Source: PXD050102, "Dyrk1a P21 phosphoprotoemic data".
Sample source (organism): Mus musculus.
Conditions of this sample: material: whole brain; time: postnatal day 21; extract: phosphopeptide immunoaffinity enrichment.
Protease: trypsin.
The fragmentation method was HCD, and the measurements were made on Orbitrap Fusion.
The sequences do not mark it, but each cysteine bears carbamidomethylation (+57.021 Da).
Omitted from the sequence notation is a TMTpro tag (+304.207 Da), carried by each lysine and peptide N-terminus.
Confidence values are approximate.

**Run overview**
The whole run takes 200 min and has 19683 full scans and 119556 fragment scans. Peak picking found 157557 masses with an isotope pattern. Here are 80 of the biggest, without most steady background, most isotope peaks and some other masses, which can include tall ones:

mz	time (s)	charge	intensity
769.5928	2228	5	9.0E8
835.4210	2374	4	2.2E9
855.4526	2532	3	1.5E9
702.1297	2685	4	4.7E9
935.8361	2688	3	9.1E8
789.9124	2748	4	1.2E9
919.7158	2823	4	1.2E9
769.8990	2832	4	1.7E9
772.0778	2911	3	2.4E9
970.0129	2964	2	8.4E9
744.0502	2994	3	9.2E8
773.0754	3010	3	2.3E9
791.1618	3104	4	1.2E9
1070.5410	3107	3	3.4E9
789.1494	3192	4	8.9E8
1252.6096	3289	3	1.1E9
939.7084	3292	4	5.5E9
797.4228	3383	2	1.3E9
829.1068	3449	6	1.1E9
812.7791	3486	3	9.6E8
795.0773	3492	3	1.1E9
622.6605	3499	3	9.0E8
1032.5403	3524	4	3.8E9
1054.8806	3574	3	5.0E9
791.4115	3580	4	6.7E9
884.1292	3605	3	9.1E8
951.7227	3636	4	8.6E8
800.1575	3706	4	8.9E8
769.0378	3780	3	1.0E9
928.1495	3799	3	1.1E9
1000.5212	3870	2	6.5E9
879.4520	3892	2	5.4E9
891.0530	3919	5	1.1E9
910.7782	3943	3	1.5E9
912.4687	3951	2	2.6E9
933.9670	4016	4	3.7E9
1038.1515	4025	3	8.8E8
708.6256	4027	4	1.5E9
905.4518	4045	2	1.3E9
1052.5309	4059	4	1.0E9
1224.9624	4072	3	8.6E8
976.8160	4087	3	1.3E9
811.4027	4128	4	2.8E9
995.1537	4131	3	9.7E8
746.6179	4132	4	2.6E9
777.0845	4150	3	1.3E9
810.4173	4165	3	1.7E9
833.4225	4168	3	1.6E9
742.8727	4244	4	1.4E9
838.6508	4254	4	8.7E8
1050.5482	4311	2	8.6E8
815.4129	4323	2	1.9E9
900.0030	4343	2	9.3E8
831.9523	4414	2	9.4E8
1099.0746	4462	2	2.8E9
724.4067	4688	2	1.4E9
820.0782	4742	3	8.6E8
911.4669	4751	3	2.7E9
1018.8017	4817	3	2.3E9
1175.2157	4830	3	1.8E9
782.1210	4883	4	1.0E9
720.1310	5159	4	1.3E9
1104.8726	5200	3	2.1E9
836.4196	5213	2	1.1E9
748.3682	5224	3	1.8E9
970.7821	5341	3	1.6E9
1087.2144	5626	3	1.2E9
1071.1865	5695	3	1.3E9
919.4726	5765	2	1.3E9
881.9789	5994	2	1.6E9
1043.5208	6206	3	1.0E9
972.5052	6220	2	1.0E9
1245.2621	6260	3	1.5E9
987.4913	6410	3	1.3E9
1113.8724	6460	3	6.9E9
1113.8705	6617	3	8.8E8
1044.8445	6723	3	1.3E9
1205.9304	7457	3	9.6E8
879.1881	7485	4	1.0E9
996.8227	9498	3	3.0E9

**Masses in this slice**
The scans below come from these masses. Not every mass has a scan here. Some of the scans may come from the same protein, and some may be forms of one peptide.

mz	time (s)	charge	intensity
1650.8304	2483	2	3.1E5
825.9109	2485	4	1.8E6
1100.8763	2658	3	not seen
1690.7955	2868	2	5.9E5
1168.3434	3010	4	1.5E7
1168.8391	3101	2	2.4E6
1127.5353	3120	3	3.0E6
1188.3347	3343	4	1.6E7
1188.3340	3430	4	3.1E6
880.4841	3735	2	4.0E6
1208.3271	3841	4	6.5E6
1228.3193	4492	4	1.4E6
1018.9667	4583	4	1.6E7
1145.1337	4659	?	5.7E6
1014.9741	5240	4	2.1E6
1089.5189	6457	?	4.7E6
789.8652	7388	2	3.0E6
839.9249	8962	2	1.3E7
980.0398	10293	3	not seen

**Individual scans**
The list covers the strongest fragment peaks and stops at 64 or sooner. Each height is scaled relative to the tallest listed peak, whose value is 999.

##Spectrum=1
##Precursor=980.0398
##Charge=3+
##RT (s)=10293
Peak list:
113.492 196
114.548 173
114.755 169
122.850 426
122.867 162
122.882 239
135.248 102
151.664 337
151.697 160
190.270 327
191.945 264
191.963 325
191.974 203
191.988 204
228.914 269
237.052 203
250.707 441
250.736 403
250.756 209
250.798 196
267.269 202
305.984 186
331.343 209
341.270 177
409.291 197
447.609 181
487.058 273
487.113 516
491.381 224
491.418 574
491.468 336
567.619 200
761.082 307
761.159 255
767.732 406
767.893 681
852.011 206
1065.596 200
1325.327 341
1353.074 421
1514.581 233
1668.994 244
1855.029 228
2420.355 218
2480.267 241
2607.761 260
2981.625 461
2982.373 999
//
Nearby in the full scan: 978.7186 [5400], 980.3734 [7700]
Peak annotations: none made
Peptide call: unknown

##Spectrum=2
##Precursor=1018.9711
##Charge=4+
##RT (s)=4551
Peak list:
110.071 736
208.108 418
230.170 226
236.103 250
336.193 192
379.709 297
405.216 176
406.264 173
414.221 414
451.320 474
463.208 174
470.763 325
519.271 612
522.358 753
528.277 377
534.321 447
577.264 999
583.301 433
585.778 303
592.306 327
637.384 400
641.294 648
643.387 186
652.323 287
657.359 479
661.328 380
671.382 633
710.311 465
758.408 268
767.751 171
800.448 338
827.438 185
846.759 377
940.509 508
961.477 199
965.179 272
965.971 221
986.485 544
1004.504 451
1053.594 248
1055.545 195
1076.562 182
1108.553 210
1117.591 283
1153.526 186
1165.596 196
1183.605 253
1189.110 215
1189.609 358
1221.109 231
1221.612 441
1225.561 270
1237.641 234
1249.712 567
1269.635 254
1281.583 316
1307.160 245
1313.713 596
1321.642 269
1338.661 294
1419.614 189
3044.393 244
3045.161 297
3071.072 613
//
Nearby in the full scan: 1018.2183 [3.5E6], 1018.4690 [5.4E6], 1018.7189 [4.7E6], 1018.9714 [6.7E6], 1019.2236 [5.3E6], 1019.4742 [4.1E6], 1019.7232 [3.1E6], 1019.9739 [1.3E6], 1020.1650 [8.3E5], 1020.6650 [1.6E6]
Peak annotations:
451.320 → y1
522.358 → y2
637.384 → y3
800.448 → y4
1004.504 → y6
1117.591 → y7
1313.713 → y9
657.359 → y9²⁺
1108.553 → y18²⁺
1221.109 → y20²⁺
1269.635 → y21²⁺
846.759 → y21³⁺
406.264 → b1
534.321 → b2
671.382 → b3
336.193 → b3²⁺
758.408 → b4
379.709 → b4²⁺
463.208 → b5²⁺
1153.526 → b7
577.264 → b7²⁺
1281.583 → b8
641.294 → b8²⁺
986.485 → y6-H2O
1053.594 → y7-CH4SO
1249.712 → y9-CH4SO
1189.110 → y20-CH4SO²⁺
1237.641 → y21-CH4SO²⁺
827.438 → b5-H3PO4
414.221 → b5-H3PO4²⁺
940.509 → b6-H3PO4
470.763 → b6-H3PO4²⁺
1055.545 → b7-H3PO4
528.277 → b7-H3PO4²⁺
1183.605 → b8-H3PO4
592.306 → b8-H3PO4²⁺
643.387 → a3
110.071 → immonium H
1189.609 → y20-CH4SO²⁺ M+1
1221.612 → y20²⁺ M+1
Peptide call: TQHSS(+79.97)LDQSS(+79.97)PPQSGVSASYNHPVLGM(+15.99)YDAK (high, 90%) / TQHSS(+79.97)LDQS(+79.97)SPPQSGVSASYNHPVLGM(+15.99)YDAK (very low, 10%)
The doubt is over which residue is modified.

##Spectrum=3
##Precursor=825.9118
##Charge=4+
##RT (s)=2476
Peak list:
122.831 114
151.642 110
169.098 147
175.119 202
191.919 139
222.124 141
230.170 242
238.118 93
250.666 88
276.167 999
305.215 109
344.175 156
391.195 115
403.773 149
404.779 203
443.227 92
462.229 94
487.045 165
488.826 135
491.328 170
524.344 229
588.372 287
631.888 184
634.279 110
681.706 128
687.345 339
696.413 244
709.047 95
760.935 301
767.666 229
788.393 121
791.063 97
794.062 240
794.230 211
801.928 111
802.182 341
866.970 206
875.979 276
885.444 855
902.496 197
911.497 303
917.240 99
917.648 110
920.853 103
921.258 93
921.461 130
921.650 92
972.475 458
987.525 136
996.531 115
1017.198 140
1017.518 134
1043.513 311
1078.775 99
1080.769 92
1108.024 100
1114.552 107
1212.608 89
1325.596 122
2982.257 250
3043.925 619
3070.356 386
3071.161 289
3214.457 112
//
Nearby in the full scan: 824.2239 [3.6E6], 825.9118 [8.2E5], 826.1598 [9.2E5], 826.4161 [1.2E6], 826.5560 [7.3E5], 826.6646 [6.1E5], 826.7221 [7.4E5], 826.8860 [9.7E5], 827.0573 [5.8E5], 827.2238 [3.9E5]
Peak annotations:
175.119 → y1
462.229 → y4
687.345 → y6
344.175 → y6²⁺
788.393 → y7
885.444 → y8
443.227 → y8²⁺
972.475 → y9
1043.513 → y10
1114.552 → y11
404.779 → b2²⁺
488.826 → b4²⁺
524.344 → b5²⁺
588.372 → b6²⁺
631.888 → b7²⁺
696.413 → b8²⁺
760.935 → b9²⁺
875.979 → b11²⁺
911.497 → b12²⁺
866.970 → b11-H2O²⁺
902.496 → b12-H2O²⁺
996.531 → b14-H3PO4²⁺
169.098 → PA internal
305.215 → whole tag
Peptide call: AKPAAQSEEETATS(+79.97)PAASPTPQSAER (moderate, 80%) / AKPAAQSEEETAT(+79.97)SPAASPTPQSAER (very low, 10%) / AKPAAQSEEET(+79.97)ATSPAASPTPQSAER (very low, 5%)
The doubt is over which residue is modified.

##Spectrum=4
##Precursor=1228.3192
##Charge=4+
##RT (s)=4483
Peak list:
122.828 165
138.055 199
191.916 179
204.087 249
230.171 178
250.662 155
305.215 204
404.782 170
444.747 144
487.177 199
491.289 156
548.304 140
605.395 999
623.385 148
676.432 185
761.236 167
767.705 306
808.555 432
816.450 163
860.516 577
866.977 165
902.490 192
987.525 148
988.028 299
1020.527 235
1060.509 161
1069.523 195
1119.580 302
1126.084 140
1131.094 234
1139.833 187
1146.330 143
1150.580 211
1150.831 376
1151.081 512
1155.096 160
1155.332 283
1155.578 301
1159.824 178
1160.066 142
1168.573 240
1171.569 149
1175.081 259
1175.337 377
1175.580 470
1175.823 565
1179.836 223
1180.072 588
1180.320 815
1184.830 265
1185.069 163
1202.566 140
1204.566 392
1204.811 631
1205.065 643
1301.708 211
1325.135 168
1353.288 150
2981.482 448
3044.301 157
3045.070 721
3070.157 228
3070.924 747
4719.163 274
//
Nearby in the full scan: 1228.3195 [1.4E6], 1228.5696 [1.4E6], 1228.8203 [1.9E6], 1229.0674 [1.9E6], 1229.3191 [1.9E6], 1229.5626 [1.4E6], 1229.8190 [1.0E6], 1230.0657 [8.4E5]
Peak annotations:
605.395 → y3
676.432 → y4
860.516 → y6
1301.708 → y10
808.555 → b2
404.782 → b2²⁺
1205.065 → b17²⁺
1060.509 → y17-NH3²⁺
816.450 → b10-H3PO4²⁺
866.977 → b11-H3PO4²⁺
902.490 → b12-H3PO4²⁺
305.215 → whole tag
Peptide call: AKPAAQS(+79.97)EEETATS(+79.97)PAAS(+79.97)PTPQS(+79.97)AERSPSQEPSAPGK (low, 45%) / AKPAAQS(+79.97)EEETATSPAAS(+79.97)PTPQS(+79.97)AERS(+79.97)PSQEPSAPGK (very low, 25%) / AKPAAQS(+79.97)EEETATSPAAS(+79.97)PT(+79.97)PQS(+79.97)AERSPSQEPSAPGK (very low, 10%)
The doubt is over which residue is modified.

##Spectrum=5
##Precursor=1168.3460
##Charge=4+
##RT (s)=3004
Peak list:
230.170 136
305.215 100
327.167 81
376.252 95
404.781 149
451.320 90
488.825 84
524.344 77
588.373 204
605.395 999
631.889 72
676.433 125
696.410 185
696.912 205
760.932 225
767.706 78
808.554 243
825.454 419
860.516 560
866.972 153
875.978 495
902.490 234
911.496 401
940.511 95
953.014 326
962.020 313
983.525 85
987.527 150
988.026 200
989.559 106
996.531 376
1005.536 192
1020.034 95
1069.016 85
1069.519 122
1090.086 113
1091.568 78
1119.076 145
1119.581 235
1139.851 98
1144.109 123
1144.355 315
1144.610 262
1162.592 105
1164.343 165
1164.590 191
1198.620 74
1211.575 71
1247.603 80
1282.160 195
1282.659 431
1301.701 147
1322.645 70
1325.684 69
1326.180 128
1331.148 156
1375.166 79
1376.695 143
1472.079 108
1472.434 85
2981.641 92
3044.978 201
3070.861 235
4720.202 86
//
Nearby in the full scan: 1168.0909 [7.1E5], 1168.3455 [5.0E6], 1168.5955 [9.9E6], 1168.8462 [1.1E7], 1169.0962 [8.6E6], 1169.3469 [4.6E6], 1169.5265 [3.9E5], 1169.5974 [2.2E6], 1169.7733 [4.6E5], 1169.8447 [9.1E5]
Peak annotations:
451.320 → y1
605.395 → y3
676.433 → y4
860.516 → y6
989.559 → y7
1301.701 → y10
1069.016 → y17²⁺
1211.575 → y20²⁺
1331.148 → y23²⁺
376.252 → b1
808.554 → b2
404.781 → b2²⁺
488.825 → b4²⁺
524.344 → b5²⁺
588.373 → b6²⁺
631.889 → b7²⁺
696.410 → b8²⁺
760.932 → b9²⁺
825.454 → b10²⁺
875.978 → b11²⁺
911.496 → b12²⁺
962.020 → b13²⁺
1005.536 → b14²⁺
1020.034 → y17-H3PO4²⁺
1119.076 → y19-H3PO4²⁺
1162.592 → y20-H3PO4²⁺
1282.160 → y23-H3PO4²⁺
1325.684 → y24-H3PO4²⁺
866.972 → b11-H2O²⁺
902.490 → b12-H2O²⁺
953.014 → b13-H2O²⁺
996.531 → b14-H2O²⁺
327.167 → TPQ internal
305.215 → whole tag
696.912 → b8²⁺ M+1
1069.519 → y17²⁺ M+1
1119.581 → y19-H3PO4²⁺ M+1
1282.659 → y23-H3PO4²⁺ M+1
1326.180 → y24-H3PO4²⁺ M+1
Peptide call: AKPAAQSEEETATSPAASPTPQSAERS(+79.97)PSQEPSAPGK (high, 85%) / AKPAAQSEEETATSPAASPTPQS(+79.97)AERSPSQEPSAPGK (very low, 15%)
The doubt is over which residue is modified.

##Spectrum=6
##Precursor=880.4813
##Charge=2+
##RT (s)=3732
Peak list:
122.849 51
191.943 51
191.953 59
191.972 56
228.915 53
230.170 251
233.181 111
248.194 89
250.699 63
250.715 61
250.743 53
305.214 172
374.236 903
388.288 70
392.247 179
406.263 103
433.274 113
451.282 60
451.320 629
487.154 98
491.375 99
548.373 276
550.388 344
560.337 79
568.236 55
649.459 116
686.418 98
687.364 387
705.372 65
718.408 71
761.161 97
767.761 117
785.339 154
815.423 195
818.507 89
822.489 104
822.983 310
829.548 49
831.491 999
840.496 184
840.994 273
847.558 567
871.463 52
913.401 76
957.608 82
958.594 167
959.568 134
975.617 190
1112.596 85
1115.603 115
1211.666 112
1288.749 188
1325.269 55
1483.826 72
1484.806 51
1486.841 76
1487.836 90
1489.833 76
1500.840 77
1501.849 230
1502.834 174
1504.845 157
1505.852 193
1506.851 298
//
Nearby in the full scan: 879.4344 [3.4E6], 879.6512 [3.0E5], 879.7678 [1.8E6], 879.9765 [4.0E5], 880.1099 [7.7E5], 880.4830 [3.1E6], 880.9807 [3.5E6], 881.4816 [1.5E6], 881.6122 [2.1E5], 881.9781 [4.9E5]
Peak annotations:
451.320 → y1
550.388 → y2
649.459 → y3
847.558 → y5
975.617 → y6
1288.749 → y9
785.339 → b4
913.401 → b5
829.548 → y5-H2O
957.608 → y6-H2O
958.594 → y6-NH3
687.364 → b4-H3PO4
815.423 → b5-H3PO4
1112.596 → b8-H3PO4
1211.666 → b9-H3PO4
831.491 → p-H3PO4²⁺
305.214 → whole tag
Peptide call: S(+79.97)PTDQPTVVK (high, 95%)

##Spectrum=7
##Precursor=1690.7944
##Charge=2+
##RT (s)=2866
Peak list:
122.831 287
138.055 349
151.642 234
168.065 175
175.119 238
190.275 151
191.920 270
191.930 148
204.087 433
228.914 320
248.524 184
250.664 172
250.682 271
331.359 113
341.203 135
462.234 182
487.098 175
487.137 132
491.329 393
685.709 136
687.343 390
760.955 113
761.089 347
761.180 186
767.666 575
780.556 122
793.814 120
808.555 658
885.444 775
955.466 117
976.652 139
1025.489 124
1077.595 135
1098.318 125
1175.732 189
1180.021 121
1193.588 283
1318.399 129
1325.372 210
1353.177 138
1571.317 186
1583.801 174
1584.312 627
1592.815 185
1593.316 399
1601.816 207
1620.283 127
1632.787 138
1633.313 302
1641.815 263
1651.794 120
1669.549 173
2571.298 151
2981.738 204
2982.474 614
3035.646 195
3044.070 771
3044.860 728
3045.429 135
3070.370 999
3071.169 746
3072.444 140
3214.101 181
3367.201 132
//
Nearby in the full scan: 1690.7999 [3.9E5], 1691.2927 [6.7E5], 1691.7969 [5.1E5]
Peak annotations:
175.119 → y1
462.234 → y4
687.343 → y6
885.444 → y8
808.555 → b2
976.652 → b4
1175.732 → b6
1193.588 → y12-H3PO4
780.556 → a2
1641.815 → p-H3PO4²⁺
Peptide call: AKPAAQSEEETATS(+79.97)PAAS(+79.97)PTPQSAER (low, 45%) / AKPAAQS(+79.97)EEETATSPAAS(+79.97)PTPQSAER (very low, 20%) / AKPAAQSEEET(+79.97)ATSPAAS(+79.97)PTPQSAER (very low, 15%) / AKPAAQSEEETAT(+79.97)SPAAS(+79.97)PTPQSAER (very low, 5%)
The doubt is over which residue is modified.

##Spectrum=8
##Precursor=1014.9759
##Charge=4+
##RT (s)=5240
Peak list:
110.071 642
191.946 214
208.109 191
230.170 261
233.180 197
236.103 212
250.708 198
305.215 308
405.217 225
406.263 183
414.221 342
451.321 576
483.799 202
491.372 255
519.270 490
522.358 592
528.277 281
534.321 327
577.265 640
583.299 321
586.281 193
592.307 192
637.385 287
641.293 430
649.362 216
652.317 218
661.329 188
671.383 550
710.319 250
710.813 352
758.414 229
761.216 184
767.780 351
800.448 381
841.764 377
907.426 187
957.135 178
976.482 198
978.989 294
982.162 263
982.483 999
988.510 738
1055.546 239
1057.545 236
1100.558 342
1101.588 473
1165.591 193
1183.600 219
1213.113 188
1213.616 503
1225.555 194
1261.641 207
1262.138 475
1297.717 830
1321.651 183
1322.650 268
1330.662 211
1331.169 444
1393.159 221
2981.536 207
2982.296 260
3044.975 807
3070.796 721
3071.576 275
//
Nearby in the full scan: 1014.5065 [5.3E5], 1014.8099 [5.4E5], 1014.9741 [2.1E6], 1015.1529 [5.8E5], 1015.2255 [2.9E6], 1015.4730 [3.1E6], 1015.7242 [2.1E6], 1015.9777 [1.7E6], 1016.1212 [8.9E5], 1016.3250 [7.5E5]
Against scan 2, this peptide measures about 15.98 Da lighter. The peaks in common include scan 2's b3, b4, b7²⁺, b8²⁺, y1, y2, y3 and y4. Shifted by that mass, divided by the ion's charge: scan 2's y6 to 988.510, y7 to 1101.588, y9 to 1297.717, y9²⁺ to 649.362, y18²⁺ to 1100.558.
Peak annotations:
451.321 → y1
522.358 → y2
637.385 → y3
800.448 → y4
988.510 → y6
1101.588 → y7
1297.717 → y9
649.362 → y9²⁺
978.989 → y15²⁺
1100.558 → y18²⁺
1213.113 → y20²⁺
1261.641 → y21²⁺
406.263 → b1
534.321 → b2
671.383 → b3
758.414 → b4
577.265 → b7²⁺
641.293 → b8²⁺
414.221 → b5-H3PO4²⁺
1055.546 → b7-H3PO4
528.277 → b7-H3PO4²⁺
1183.600 → b8-H3PO4
592.307 → b8-H3PO4²⁺
110.071 → immonium H
305.215 → whole tag
1213.616 → y20²⁺ M+1
1262.138 → y21²⁺ M+1
Peptide call: TQHSS(+79.97)LDQSS(+79.97)PPQSGVSASYNHPVLGMYDAK (high, 85%) / TQHSS(+79.97)LDQS(+79.97)SPPQSGVSASYNHPVLGMYDAK (very low, 10%)
The doubt is over which residue is modified.

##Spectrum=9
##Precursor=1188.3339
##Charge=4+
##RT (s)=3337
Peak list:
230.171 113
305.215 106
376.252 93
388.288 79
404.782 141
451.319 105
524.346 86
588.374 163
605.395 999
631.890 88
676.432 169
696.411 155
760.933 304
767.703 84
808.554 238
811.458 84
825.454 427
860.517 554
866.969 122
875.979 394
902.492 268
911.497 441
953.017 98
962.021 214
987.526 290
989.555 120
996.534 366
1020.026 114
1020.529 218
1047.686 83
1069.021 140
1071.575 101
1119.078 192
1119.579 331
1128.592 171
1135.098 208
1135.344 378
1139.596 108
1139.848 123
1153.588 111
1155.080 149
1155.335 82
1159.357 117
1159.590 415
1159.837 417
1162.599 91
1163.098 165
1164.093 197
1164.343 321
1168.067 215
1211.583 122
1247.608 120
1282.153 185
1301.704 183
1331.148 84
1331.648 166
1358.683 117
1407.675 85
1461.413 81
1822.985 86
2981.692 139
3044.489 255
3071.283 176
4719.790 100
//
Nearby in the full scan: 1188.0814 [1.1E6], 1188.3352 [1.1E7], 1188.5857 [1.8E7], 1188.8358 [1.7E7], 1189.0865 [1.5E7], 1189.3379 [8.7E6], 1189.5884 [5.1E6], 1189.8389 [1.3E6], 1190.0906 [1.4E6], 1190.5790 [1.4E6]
Compared with scan 5, this peptide measures about 79.95 Da heavier. Recurring here: scan 5's y3, y4, y6, y7, y10, y17²⁺, y20²⁺ and y23²⁺.
Peak annotations:
451.319 → y1
605.395 → y3
676.432 → y4
860.517 → y6
989.555 → y7
1301.704 → y10
1069.021 → y17²⁺
1168.067 → y19²⁺
1211.583 → y20²⁺
1331.148 → y23²⁺
376.252 → b1
808.554 → b2
404.782 → b2²⁺
1047.686 → b5
524.346 → b5²⁺
588.374 → b6²⁺
631.890 → b7²⁺
696.411 → b8²⁺
760.933 → b9²⁺
825.454 → b10²⁺
875.979 → b11²⁺
911.497 → b12²⁺
962.021 → b13²⁺
1020.026 → y17-H3PO4²⁺
1119.078 → y19-H3PO4²⁺
1162.599 → y20-H3PO4²⁺
1282.153 → y23-H3PO4²⁺
866.969 → b11-H2O²⁺
902.492 → b12-H2O²⁺
953.017 → b13-H2O²⁺
996.534 → b14-H3PO4²⁺
305.215 → whole tag
1020.529 → y17-H3PO4²⁺ M+1
1119.579 → y19-H3PO4²⁺ M+1
1163.098 → y20-H3PO4²⁺ M+1
1331.648 → y23²⁺ M+1
Peptide call: AKPAAQSEEETATS(+79.97)PAASPTPQSAERS(+79.97)PSQEPSAPGK (moderate, 80%) / AKPAAQSEEETATS(+79.97)PAASPTPQS(+79.97)AERSPSQEPSAPGK (very low, 10%)
The doubt is over which residue is modified.

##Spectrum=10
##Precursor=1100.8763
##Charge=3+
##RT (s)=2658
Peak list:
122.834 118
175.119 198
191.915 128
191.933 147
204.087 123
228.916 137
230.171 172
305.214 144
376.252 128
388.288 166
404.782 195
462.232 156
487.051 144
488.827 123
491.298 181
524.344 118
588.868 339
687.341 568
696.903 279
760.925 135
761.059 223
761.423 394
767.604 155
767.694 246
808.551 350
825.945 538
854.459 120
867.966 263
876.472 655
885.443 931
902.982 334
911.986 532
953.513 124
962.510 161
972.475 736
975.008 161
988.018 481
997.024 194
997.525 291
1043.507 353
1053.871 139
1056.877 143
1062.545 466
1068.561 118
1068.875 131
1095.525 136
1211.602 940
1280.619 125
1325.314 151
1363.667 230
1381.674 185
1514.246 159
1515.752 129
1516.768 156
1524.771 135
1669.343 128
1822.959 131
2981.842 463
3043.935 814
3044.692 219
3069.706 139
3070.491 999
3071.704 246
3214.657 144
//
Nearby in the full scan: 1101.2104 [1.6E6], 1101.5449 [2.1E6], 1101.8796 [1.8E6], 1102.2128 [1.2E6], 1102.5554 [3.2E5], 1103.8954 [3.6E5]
Compared with scan 5, this peptide measures about 1369.75 Da lighter. The peaks in common include scan 5's b1, b2, b2²⁺, b4²⁺, b5²⁺ and b9²⁺.
Peak annotations:
175.119 → y1
462.232 → y4
687.341 → y6
885.443 → y8
972.475 → y9
1043.507 → y10
1211.602 → y12
376.252 → b1
808.551 → b2
404.782 → b2²⁺
488.827 → b4²⁺
524.344 → b5²⁺
760.925 → b9²⁺
1280.619 → y13-H3PO4
1381.674 → y14-H3PO4
902.982 → b12-NH3²⁺
953.513 → b13-NH3²⁺
305.214 → whole tag
Peptide call: AKPAAQSEEETATS(+79.97)PAASPTPQSAER (high, 95%)

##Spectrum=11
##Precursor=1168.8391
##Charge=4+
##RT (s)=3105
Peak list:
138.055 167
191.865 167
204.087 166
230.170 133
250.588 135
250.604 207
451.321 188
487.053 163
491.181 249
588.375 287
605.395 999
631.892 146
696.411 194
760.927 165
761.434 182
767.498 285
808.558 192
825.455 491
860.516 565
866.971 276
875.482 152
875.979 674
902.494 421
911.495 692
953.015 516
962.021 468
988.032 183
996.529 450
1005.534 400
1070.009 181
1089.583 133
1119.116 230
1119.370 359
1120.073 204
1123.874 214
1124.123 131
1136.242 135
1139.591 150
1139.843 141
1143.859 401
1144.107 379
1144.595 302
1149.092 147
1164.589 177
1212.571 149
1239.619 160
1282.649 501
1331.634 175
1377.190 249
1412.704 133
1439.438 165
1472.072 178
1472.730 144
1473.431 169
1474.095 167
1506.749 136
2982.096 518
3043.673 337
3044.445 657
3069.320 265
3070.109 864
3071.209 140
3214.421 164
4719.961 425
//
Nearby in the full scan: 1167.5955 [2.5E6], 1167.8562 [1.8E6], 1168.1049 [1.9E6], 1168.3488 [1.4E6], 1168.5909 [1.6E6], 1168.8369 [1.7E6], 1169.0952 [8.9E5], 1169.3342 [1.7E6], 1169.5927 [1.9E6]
Peak annotations:
451.321 → y1
605.395 → y3
860.516 → y6
1331.634 → y23²⁺
808.558 → b2
588.375 → b6²⁺
631.892 → b7²⁺
696.411 → b8²⁺
760.927 → b9²⁺
825.455 → b10²⁺
875.979 → b11²⁺
911.495 → b12²⁺
962.021 → b13²⁺
1005.534 → b14²⁺
1089.583 → b16²⁺
1120.073 → y19-NH3²⁺
1282.649 → y23-H3PO4²⁺
866.971 → b11-H2O²⁺
902.494 → b12-H2O²⁺
953.015 → b13-H2O²⁺
996.529 → b14-H2O²⁺
761.434 → b9²⁺ M+1
Peptide call: AKPAAQSEEETATSPAAS(+79.97)PTPQ(+0.98)SAERSPSQEPSAPGK with an M+1 precursor (very low, 20%) / AKPAAQSEEETATSPAAS(+79.97)PTPQSAERSPSQ(+0.98)EPSAPGK with an M+1 precursor (very low, 20%) / AKPAAQSEEETATSPAASPTPQSAERS(+79.97)PSQEPSAPGK with an M+2 precursor (very low, 15%) / AKPAAQSEEETATSPAAS(+79.97)PTPQSAERSPSQEPSAPGK with an M+2 precursor (very low, 15%)

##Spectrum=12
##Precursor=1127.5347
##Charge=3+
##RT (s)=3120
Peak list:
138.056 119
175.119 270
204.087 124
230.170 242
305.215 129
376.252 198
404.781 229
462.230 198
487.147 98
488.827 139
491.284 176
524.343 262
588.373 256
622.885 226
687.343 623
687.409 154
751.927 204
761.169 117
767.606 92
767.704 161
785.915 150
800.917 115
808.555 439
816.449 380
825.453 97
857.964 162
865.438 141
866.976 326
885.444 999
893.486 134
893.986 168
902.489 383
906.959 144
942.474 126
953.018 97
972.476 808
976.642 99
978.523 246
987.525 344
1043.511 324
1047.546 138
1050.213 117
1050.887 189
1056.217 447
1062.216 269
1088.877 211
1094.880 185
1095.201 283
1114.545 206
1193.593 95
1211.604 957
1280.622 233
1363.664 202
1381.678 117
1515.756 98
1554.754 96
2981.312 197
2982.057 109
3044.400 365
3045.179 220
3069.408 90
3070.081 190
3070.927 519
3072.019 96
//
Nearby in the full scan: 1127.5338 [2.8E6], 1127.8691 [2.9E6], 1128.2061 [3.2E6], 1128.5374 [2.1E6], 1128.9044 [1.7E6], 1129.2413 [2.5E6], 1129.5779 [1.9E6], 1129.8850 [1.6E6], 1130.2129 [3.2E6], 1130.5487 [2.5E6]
Compared with scan 10, the neutral mass is about 79.98 Da heavier. Shared peaks include that scan's b5²⁺, y1, y4, y6, y8, y9, y10 and y12. Moved by the same mass, divided by the ion's charge: scan 10's b9²⁺ to 800.917.
Peak annotations:
175.119 → y1
462.230 → y4
687.343 → y6
885.444 → y8
972.476 → y9
1043.511 → y10
1114.545 → y11
1211.604 → y12
376.252 → b1
808.555 → b2
404.781 → b2²⁺
976.642 → b4
488.827 → b4²⁺
524.343 → b5²⁺
588.373 → b6²⁺
800.917 → b9²⁺
865.438 → b10²⁺
1193.593 → y12-H2O
1280.622 → y13-H3PO4
1381.678 → y14-H3PO4
622.885 → b7-H3PO4²⁺
687.409 → b8-H3PO4²⁺
751.927 → b9-H3PO4²⁺
816.449 → b10-H3PO4²⁺
866.976 → b11-H3PO4²⁺
906.959 → b11-H2O²⁺
902.489 → b12-H3PO4²⁺
942.474 → b12-H2O²⁺
953.018 → b13-H3PO4²⁺
1554.754 → b25-H3PO4²⁺
1094.880 → p-H3PO4³⁺
305.215 → whole tag
Peptide call: AKPAAQS(+79.97)EEETATS(+79.97)PAASPTPQSAER (very high, 99%)

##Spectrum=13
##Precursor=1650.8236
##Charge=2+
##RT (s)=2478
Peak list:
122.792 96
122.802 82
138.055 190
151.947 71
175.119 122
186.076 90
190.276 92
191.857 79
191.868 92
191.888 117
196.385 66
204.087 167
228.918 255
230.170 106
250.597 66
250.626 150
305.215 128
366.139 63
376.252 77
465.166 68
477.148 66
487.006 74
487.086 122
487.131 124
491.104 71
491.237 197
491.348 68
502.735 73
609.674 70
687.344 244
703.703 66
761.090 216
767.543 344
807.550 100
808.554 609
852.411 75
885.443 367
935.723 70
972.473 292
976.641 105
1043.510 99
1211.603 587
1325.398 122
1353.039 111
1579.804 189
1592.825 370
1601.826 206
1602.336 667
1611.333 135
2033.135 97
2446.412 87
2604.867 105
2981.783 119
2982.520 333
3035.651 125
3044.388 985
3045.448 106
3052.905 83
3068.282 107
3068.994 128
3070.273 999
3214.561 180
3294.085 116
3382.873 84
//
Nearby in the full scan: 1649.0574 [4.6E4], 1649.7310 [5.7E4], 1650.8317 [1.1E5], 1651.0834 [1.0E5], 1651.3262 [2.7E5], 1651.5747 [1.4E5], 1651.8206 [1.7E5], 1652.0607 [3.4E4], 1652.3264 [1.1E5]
The same neutral mass as scan 10, in a different charge state, but 3 min earlier. Shared peaks include scan 10's b1, b2, y1, y6, y8, y9, y10 and y12.
Peak annotations:
175.119 → y1
687.344 → y6
885.443 → y8
972.473 → y9
1043.510 → y10
1211.603 → y12
376.252 → b1
808.554 → b2
976.641 → b4
1601.826 → p-H3PO4²⁺
305.215 → whole tag
1602.336 → p-H3PO4²⁺ M+1
Peptide call: AKPAAQSEEETATS(+79.97)PAASPTPQSAER (low, 60%) / AKPAAQS(+79.97)EEETATSPAASPTPQSAER (very low, 15%) / AKPAAQSEEET(+79.97)ATSPAASPTPQSAER (very low, 10%)
The doubt is over which residue is modified.

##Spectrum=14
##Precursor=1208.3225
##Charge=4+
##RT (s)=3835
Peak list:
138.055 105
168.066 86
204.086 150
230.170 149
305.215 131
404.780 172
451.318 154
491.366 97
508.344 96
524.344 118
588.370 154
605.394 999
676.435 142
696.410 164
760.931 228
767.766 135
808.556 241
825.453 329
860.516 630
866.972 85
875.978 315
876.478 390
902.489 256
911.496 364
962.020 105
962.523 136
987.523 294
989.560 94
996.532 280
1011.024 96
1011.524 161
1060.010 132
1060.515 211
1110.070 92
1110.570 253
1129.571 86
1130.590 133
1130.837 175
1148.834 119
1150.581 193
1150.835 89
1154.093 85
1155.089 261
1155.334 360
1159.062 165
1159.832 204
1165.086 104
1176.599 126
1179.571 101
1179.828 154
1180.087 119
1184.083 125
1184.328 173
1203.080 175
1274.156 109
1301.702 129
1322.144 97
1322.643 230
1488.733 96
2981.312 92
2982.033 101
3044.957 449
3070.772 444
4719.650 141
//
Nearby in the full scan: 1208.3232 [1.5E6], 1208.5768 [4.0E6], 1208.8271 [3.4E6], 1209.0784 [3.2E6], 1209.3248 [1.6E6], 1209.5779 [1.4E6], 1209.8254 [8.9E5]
Relative to scan 5, this peptide measures about 159.91 Da heavier. Shared peaks include that scan's b12²⁺, b13²⁺, y1, y3, y4, y6, y7 and y10.
Peak annotations:
451.318 → y1
508.344 → y2
605.394 → y3
676.435 → y4
860.516 → y6
989.560 → y7
1301.702 → y10
808.556 → b2
404.780 → b2²⁺
524.344 → b5²⁺
588.370 → b6²⁺
696.410 → b8²⁺
760.931 → b9²⁺
825.453 → b10²⁺
875.978 → b11²⁺
911.496 → b12²⁺
962.020 → b13²⁺
1129.571 → b16²⁺
1165.086 → b17²⁺
1060.010 → y17-H3PO4²⁺
1159.062 → y19-H3PO4²⁺
1322.144 → y23-H3PO4²⁺
866.972 → b11-H2O²⁺
902.489 → b12-H2O²⁺
996.532 → b14-H3PO4²⁺
305.215 → whole tag
876.478 → b11²⁺ M+1
962.523 → b13²⁺ M+1
1060.515 → y17-H3PO4²⁺ M+1
1322.643 → y23-H3PO4²⁺ M+1
Peptide call: AKPAAQSEEETATS(+79.97)PAASPTPQS(+79.97)AERS(+79.97)PSQEPSAPGK (moderate, 70%) / AKPAAQSEEETATS(+79.97)PAASPT(+79.97)PQSAERS(+79.97)PSQEPSAPGK (very low, 15%)
The doubt is over which residue is modified.

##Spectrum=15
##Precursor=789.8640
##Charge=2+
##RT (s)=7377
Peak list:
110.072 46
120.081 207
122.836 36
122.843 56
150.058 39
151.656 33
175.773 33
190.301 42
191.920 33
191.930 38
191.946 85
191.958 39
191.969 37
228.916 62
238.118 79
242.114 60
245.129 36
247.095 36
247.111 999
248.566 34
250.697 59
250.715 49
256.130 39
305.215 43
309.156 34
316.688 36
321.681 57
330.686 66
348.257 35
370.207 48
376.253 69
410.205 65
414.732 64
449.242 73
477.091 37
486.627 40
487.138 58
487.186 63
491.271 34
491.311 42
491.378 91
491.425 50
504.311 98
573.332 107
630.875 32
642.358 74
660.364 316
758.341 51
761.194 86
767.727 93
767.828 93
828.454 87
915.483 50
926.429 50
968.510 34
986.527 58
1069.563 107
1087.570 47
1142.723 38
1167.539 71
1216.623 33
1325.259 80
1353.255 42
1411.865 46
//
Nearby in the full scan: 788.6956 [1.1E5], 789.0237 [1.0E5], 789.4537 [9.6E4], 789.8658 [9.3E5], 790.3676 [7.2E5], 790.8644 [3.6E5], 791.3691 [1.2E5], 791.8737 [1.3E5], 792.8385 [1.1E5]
Peak annotations:
150.058 → y1
247.111 → y2
376.253 → b1
504.311 → b2
758.341 → b4
926.429 → b6
573.332 → b3-H3PO4
660.364 → b4-H3PO4
828.454 → b6-H3PO4
915.483 → b7-H3PO4
986.527 → b8-H3PO4
1087.570 → b9-H3PO4
1167.539 → b9-H2O
348.257 → a1
238.118 → SPA-H2O internal
245.129 → FP internal
256.130 → SPA internal
120.081 → immonium F
305.215 → whole tag
Peptide call: AQS(+79.97)SPASATFPM (moderate, 65%) / AQSS(+79.97)PASATFPM (very low, 35%)
The doubt is over which residue is modified.

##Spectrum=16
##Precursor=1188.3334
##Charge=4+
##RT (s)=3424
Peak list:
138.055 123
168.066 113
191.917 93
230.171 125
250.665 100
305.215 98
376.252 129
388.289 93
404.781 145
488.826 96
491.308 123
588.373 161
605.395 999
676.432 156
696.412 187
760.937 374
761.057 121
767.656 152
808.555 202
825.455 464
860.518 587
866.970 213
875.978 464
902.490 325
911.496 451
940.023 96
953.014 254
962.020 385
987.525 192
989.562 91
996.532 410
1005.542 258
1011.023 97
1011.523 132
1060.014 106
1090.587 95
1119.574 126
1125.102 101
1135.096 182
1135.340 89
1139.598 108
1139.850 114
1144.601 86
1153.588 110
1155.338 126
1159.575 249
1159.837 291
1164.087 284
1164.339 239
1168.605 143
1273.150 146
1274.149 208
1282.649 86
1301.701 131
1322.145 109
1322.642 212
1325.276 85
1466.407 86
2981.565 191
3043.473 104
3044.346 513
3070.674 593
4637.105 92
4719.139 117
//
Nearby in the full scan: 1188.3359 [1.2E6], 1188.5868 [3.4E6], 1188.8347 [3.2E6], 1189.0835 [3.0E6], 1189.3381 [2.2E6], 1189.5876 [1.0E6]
Compared with scan 5, this peptide measures about 79.95 Da heavier. The peaks in common include scan 5's b12²⁺, b13²⁺, b14²⁺, y3, y4, y6, y7 and y10.
Peak annotations:
605.395 → y3
676.432 → y4
860.518 → y6
989.562 → y7
1301.701 → y10
376.252 → b1
808.555 → b2
404.781 → b2²⁺
488.826 → b4²⁺
588.373 → b6²⁺
696.412 → b8²⁺
760.937 → b9²⁺
825.455 → b10²⁺
875.978 → b11²⁺
911.496 → b12²⁺
962.020 → b13²⁺
1005.542 → b14²⁺
1125.102 → b17²⁺
1060.014 → y17-H3PO4²⁺
1322.145 → y23-H3PO4²⁺
866.970 → b11-H2O²⁺
902.490 → b12-H2O²⁺
953.014 → b13-H2O²⁺
996.532 → b14-H2O²⁺
305.215 → whole tag
1322.642 → y23-H3PO4²⁺ M+1
Peptide call: AKPAAQSEEETATSPAASPTPQS(+79.97)AERS(+79.97)PSQEPSAPGK (moderate, 65%) / AKPAAQSEEETATSPAASPT(+79.97)PQSAERS(+79.97)PSQEPSAPGK (very low, 15%) / AKPAAQSEEETATSPAAS(+79.97)PTPQSAERS(+79.97)PSQEPSAPGK (very low, 10%)
The doubt is over which residue is modified.

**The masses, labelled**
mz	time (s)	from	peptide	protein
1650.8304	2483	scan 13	AKPAAQSEEETATS(+79.97)PAASPTPQSAER (site uncertain)	Eif3b
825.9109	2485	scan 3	AKPAAQSEEETATS(+79.97)PAASPTPQSAER (site uncertain)	Eif3b
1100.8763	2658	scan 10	AKPAAQSEEETATS(+79.97)PAASPTPQSAER	Eif3b
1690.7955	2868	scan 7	AKPAAQSEEETATS(+79.97)PAAS(+79.97)PTPQSAER (site uncertain)	Eif3b
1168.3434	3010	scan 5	AKPAAQSEEETATSPAASPTPQSAERS(+79.97)PSQEPSAPGK (site uncertain)	Eif3b
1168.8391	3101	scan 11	AKPAAQSEEETATSPAAS(+79.97)PTPQ(+0.98)SAERSPSQEPSAPGK with an M+1 precursor (only a guess)	Eif3b, if the peptide is right
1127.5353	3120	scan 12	AKPAAQS(+79.97)EEETATS(+79.97)PAASPTPQSAER	Eif3b
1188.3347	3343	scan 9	AKPAAQSEEETATS(+79.97)PAASPTPQSAERS(+79.97)PSQEPSAPGK (site uncertain)	Eif3b
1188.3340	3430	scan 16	AKPAAQSEEETATSPAASPTPQS(+79.97)AERS(+79.97)PSQEPSAPGK (site uncertain)	Eif3b
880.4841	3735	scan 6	S(+79.97)PTDQPTVVK	Hdac5
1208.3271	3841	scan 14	AKPAAQSEEETATS(+79.97)PAASPTPQS(+79.97)AERS(+79.97)PSQEPSAPGK (site uncertain)	Eif3b
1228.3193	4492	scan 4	AKPAAQS(+79.97)EEETATS(+79.97)PAAS(+79.97)PTPQS(+79.97)AERSPSQEPSAPGK (only a guess)	Eif3b, if the peptide is right
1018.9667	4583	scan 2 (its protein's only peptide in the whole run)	TQHSS(+79.97)LDQSS(+79.97)PPQSGVSASYNHPVLGM(+15.99)YDAK (site uncertain)	Hdac4 (rests on one peptide)
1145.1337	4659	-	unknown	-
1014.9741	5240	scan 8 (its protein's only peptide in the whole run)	TQHSS(+79.97)LDQSS(+79.97)PPQSGVSASYNHPVLGMYDAK (site uncertain)	Hdac4 (rests on one peptide)
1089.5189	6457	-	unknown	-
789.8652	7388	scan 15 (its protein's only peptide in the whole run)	AQS(+79.97)SPASATFPM (site uncertain)	Hdac4 (rests on one peptide)
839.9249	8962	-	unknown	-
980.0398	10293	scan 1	unknown	-

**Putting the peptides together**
- Scans 2, 8 and 15: 2 peptides of Histone deacetylase 4 (Hdac4, Q6NZM9). These scans cover residues 205-235 and 627-638 of its 1076 residues.
- Scans 3, 5, 7, 9, 10, 12, 13, 14 and 16: 2 peptides of Eukaryotic translation initiation factor 3 subunit B (Eif3b, Q8JZQ9). These scans cover residues 62-98 of its 803 residues. Scans 4 and 11 may belong here too.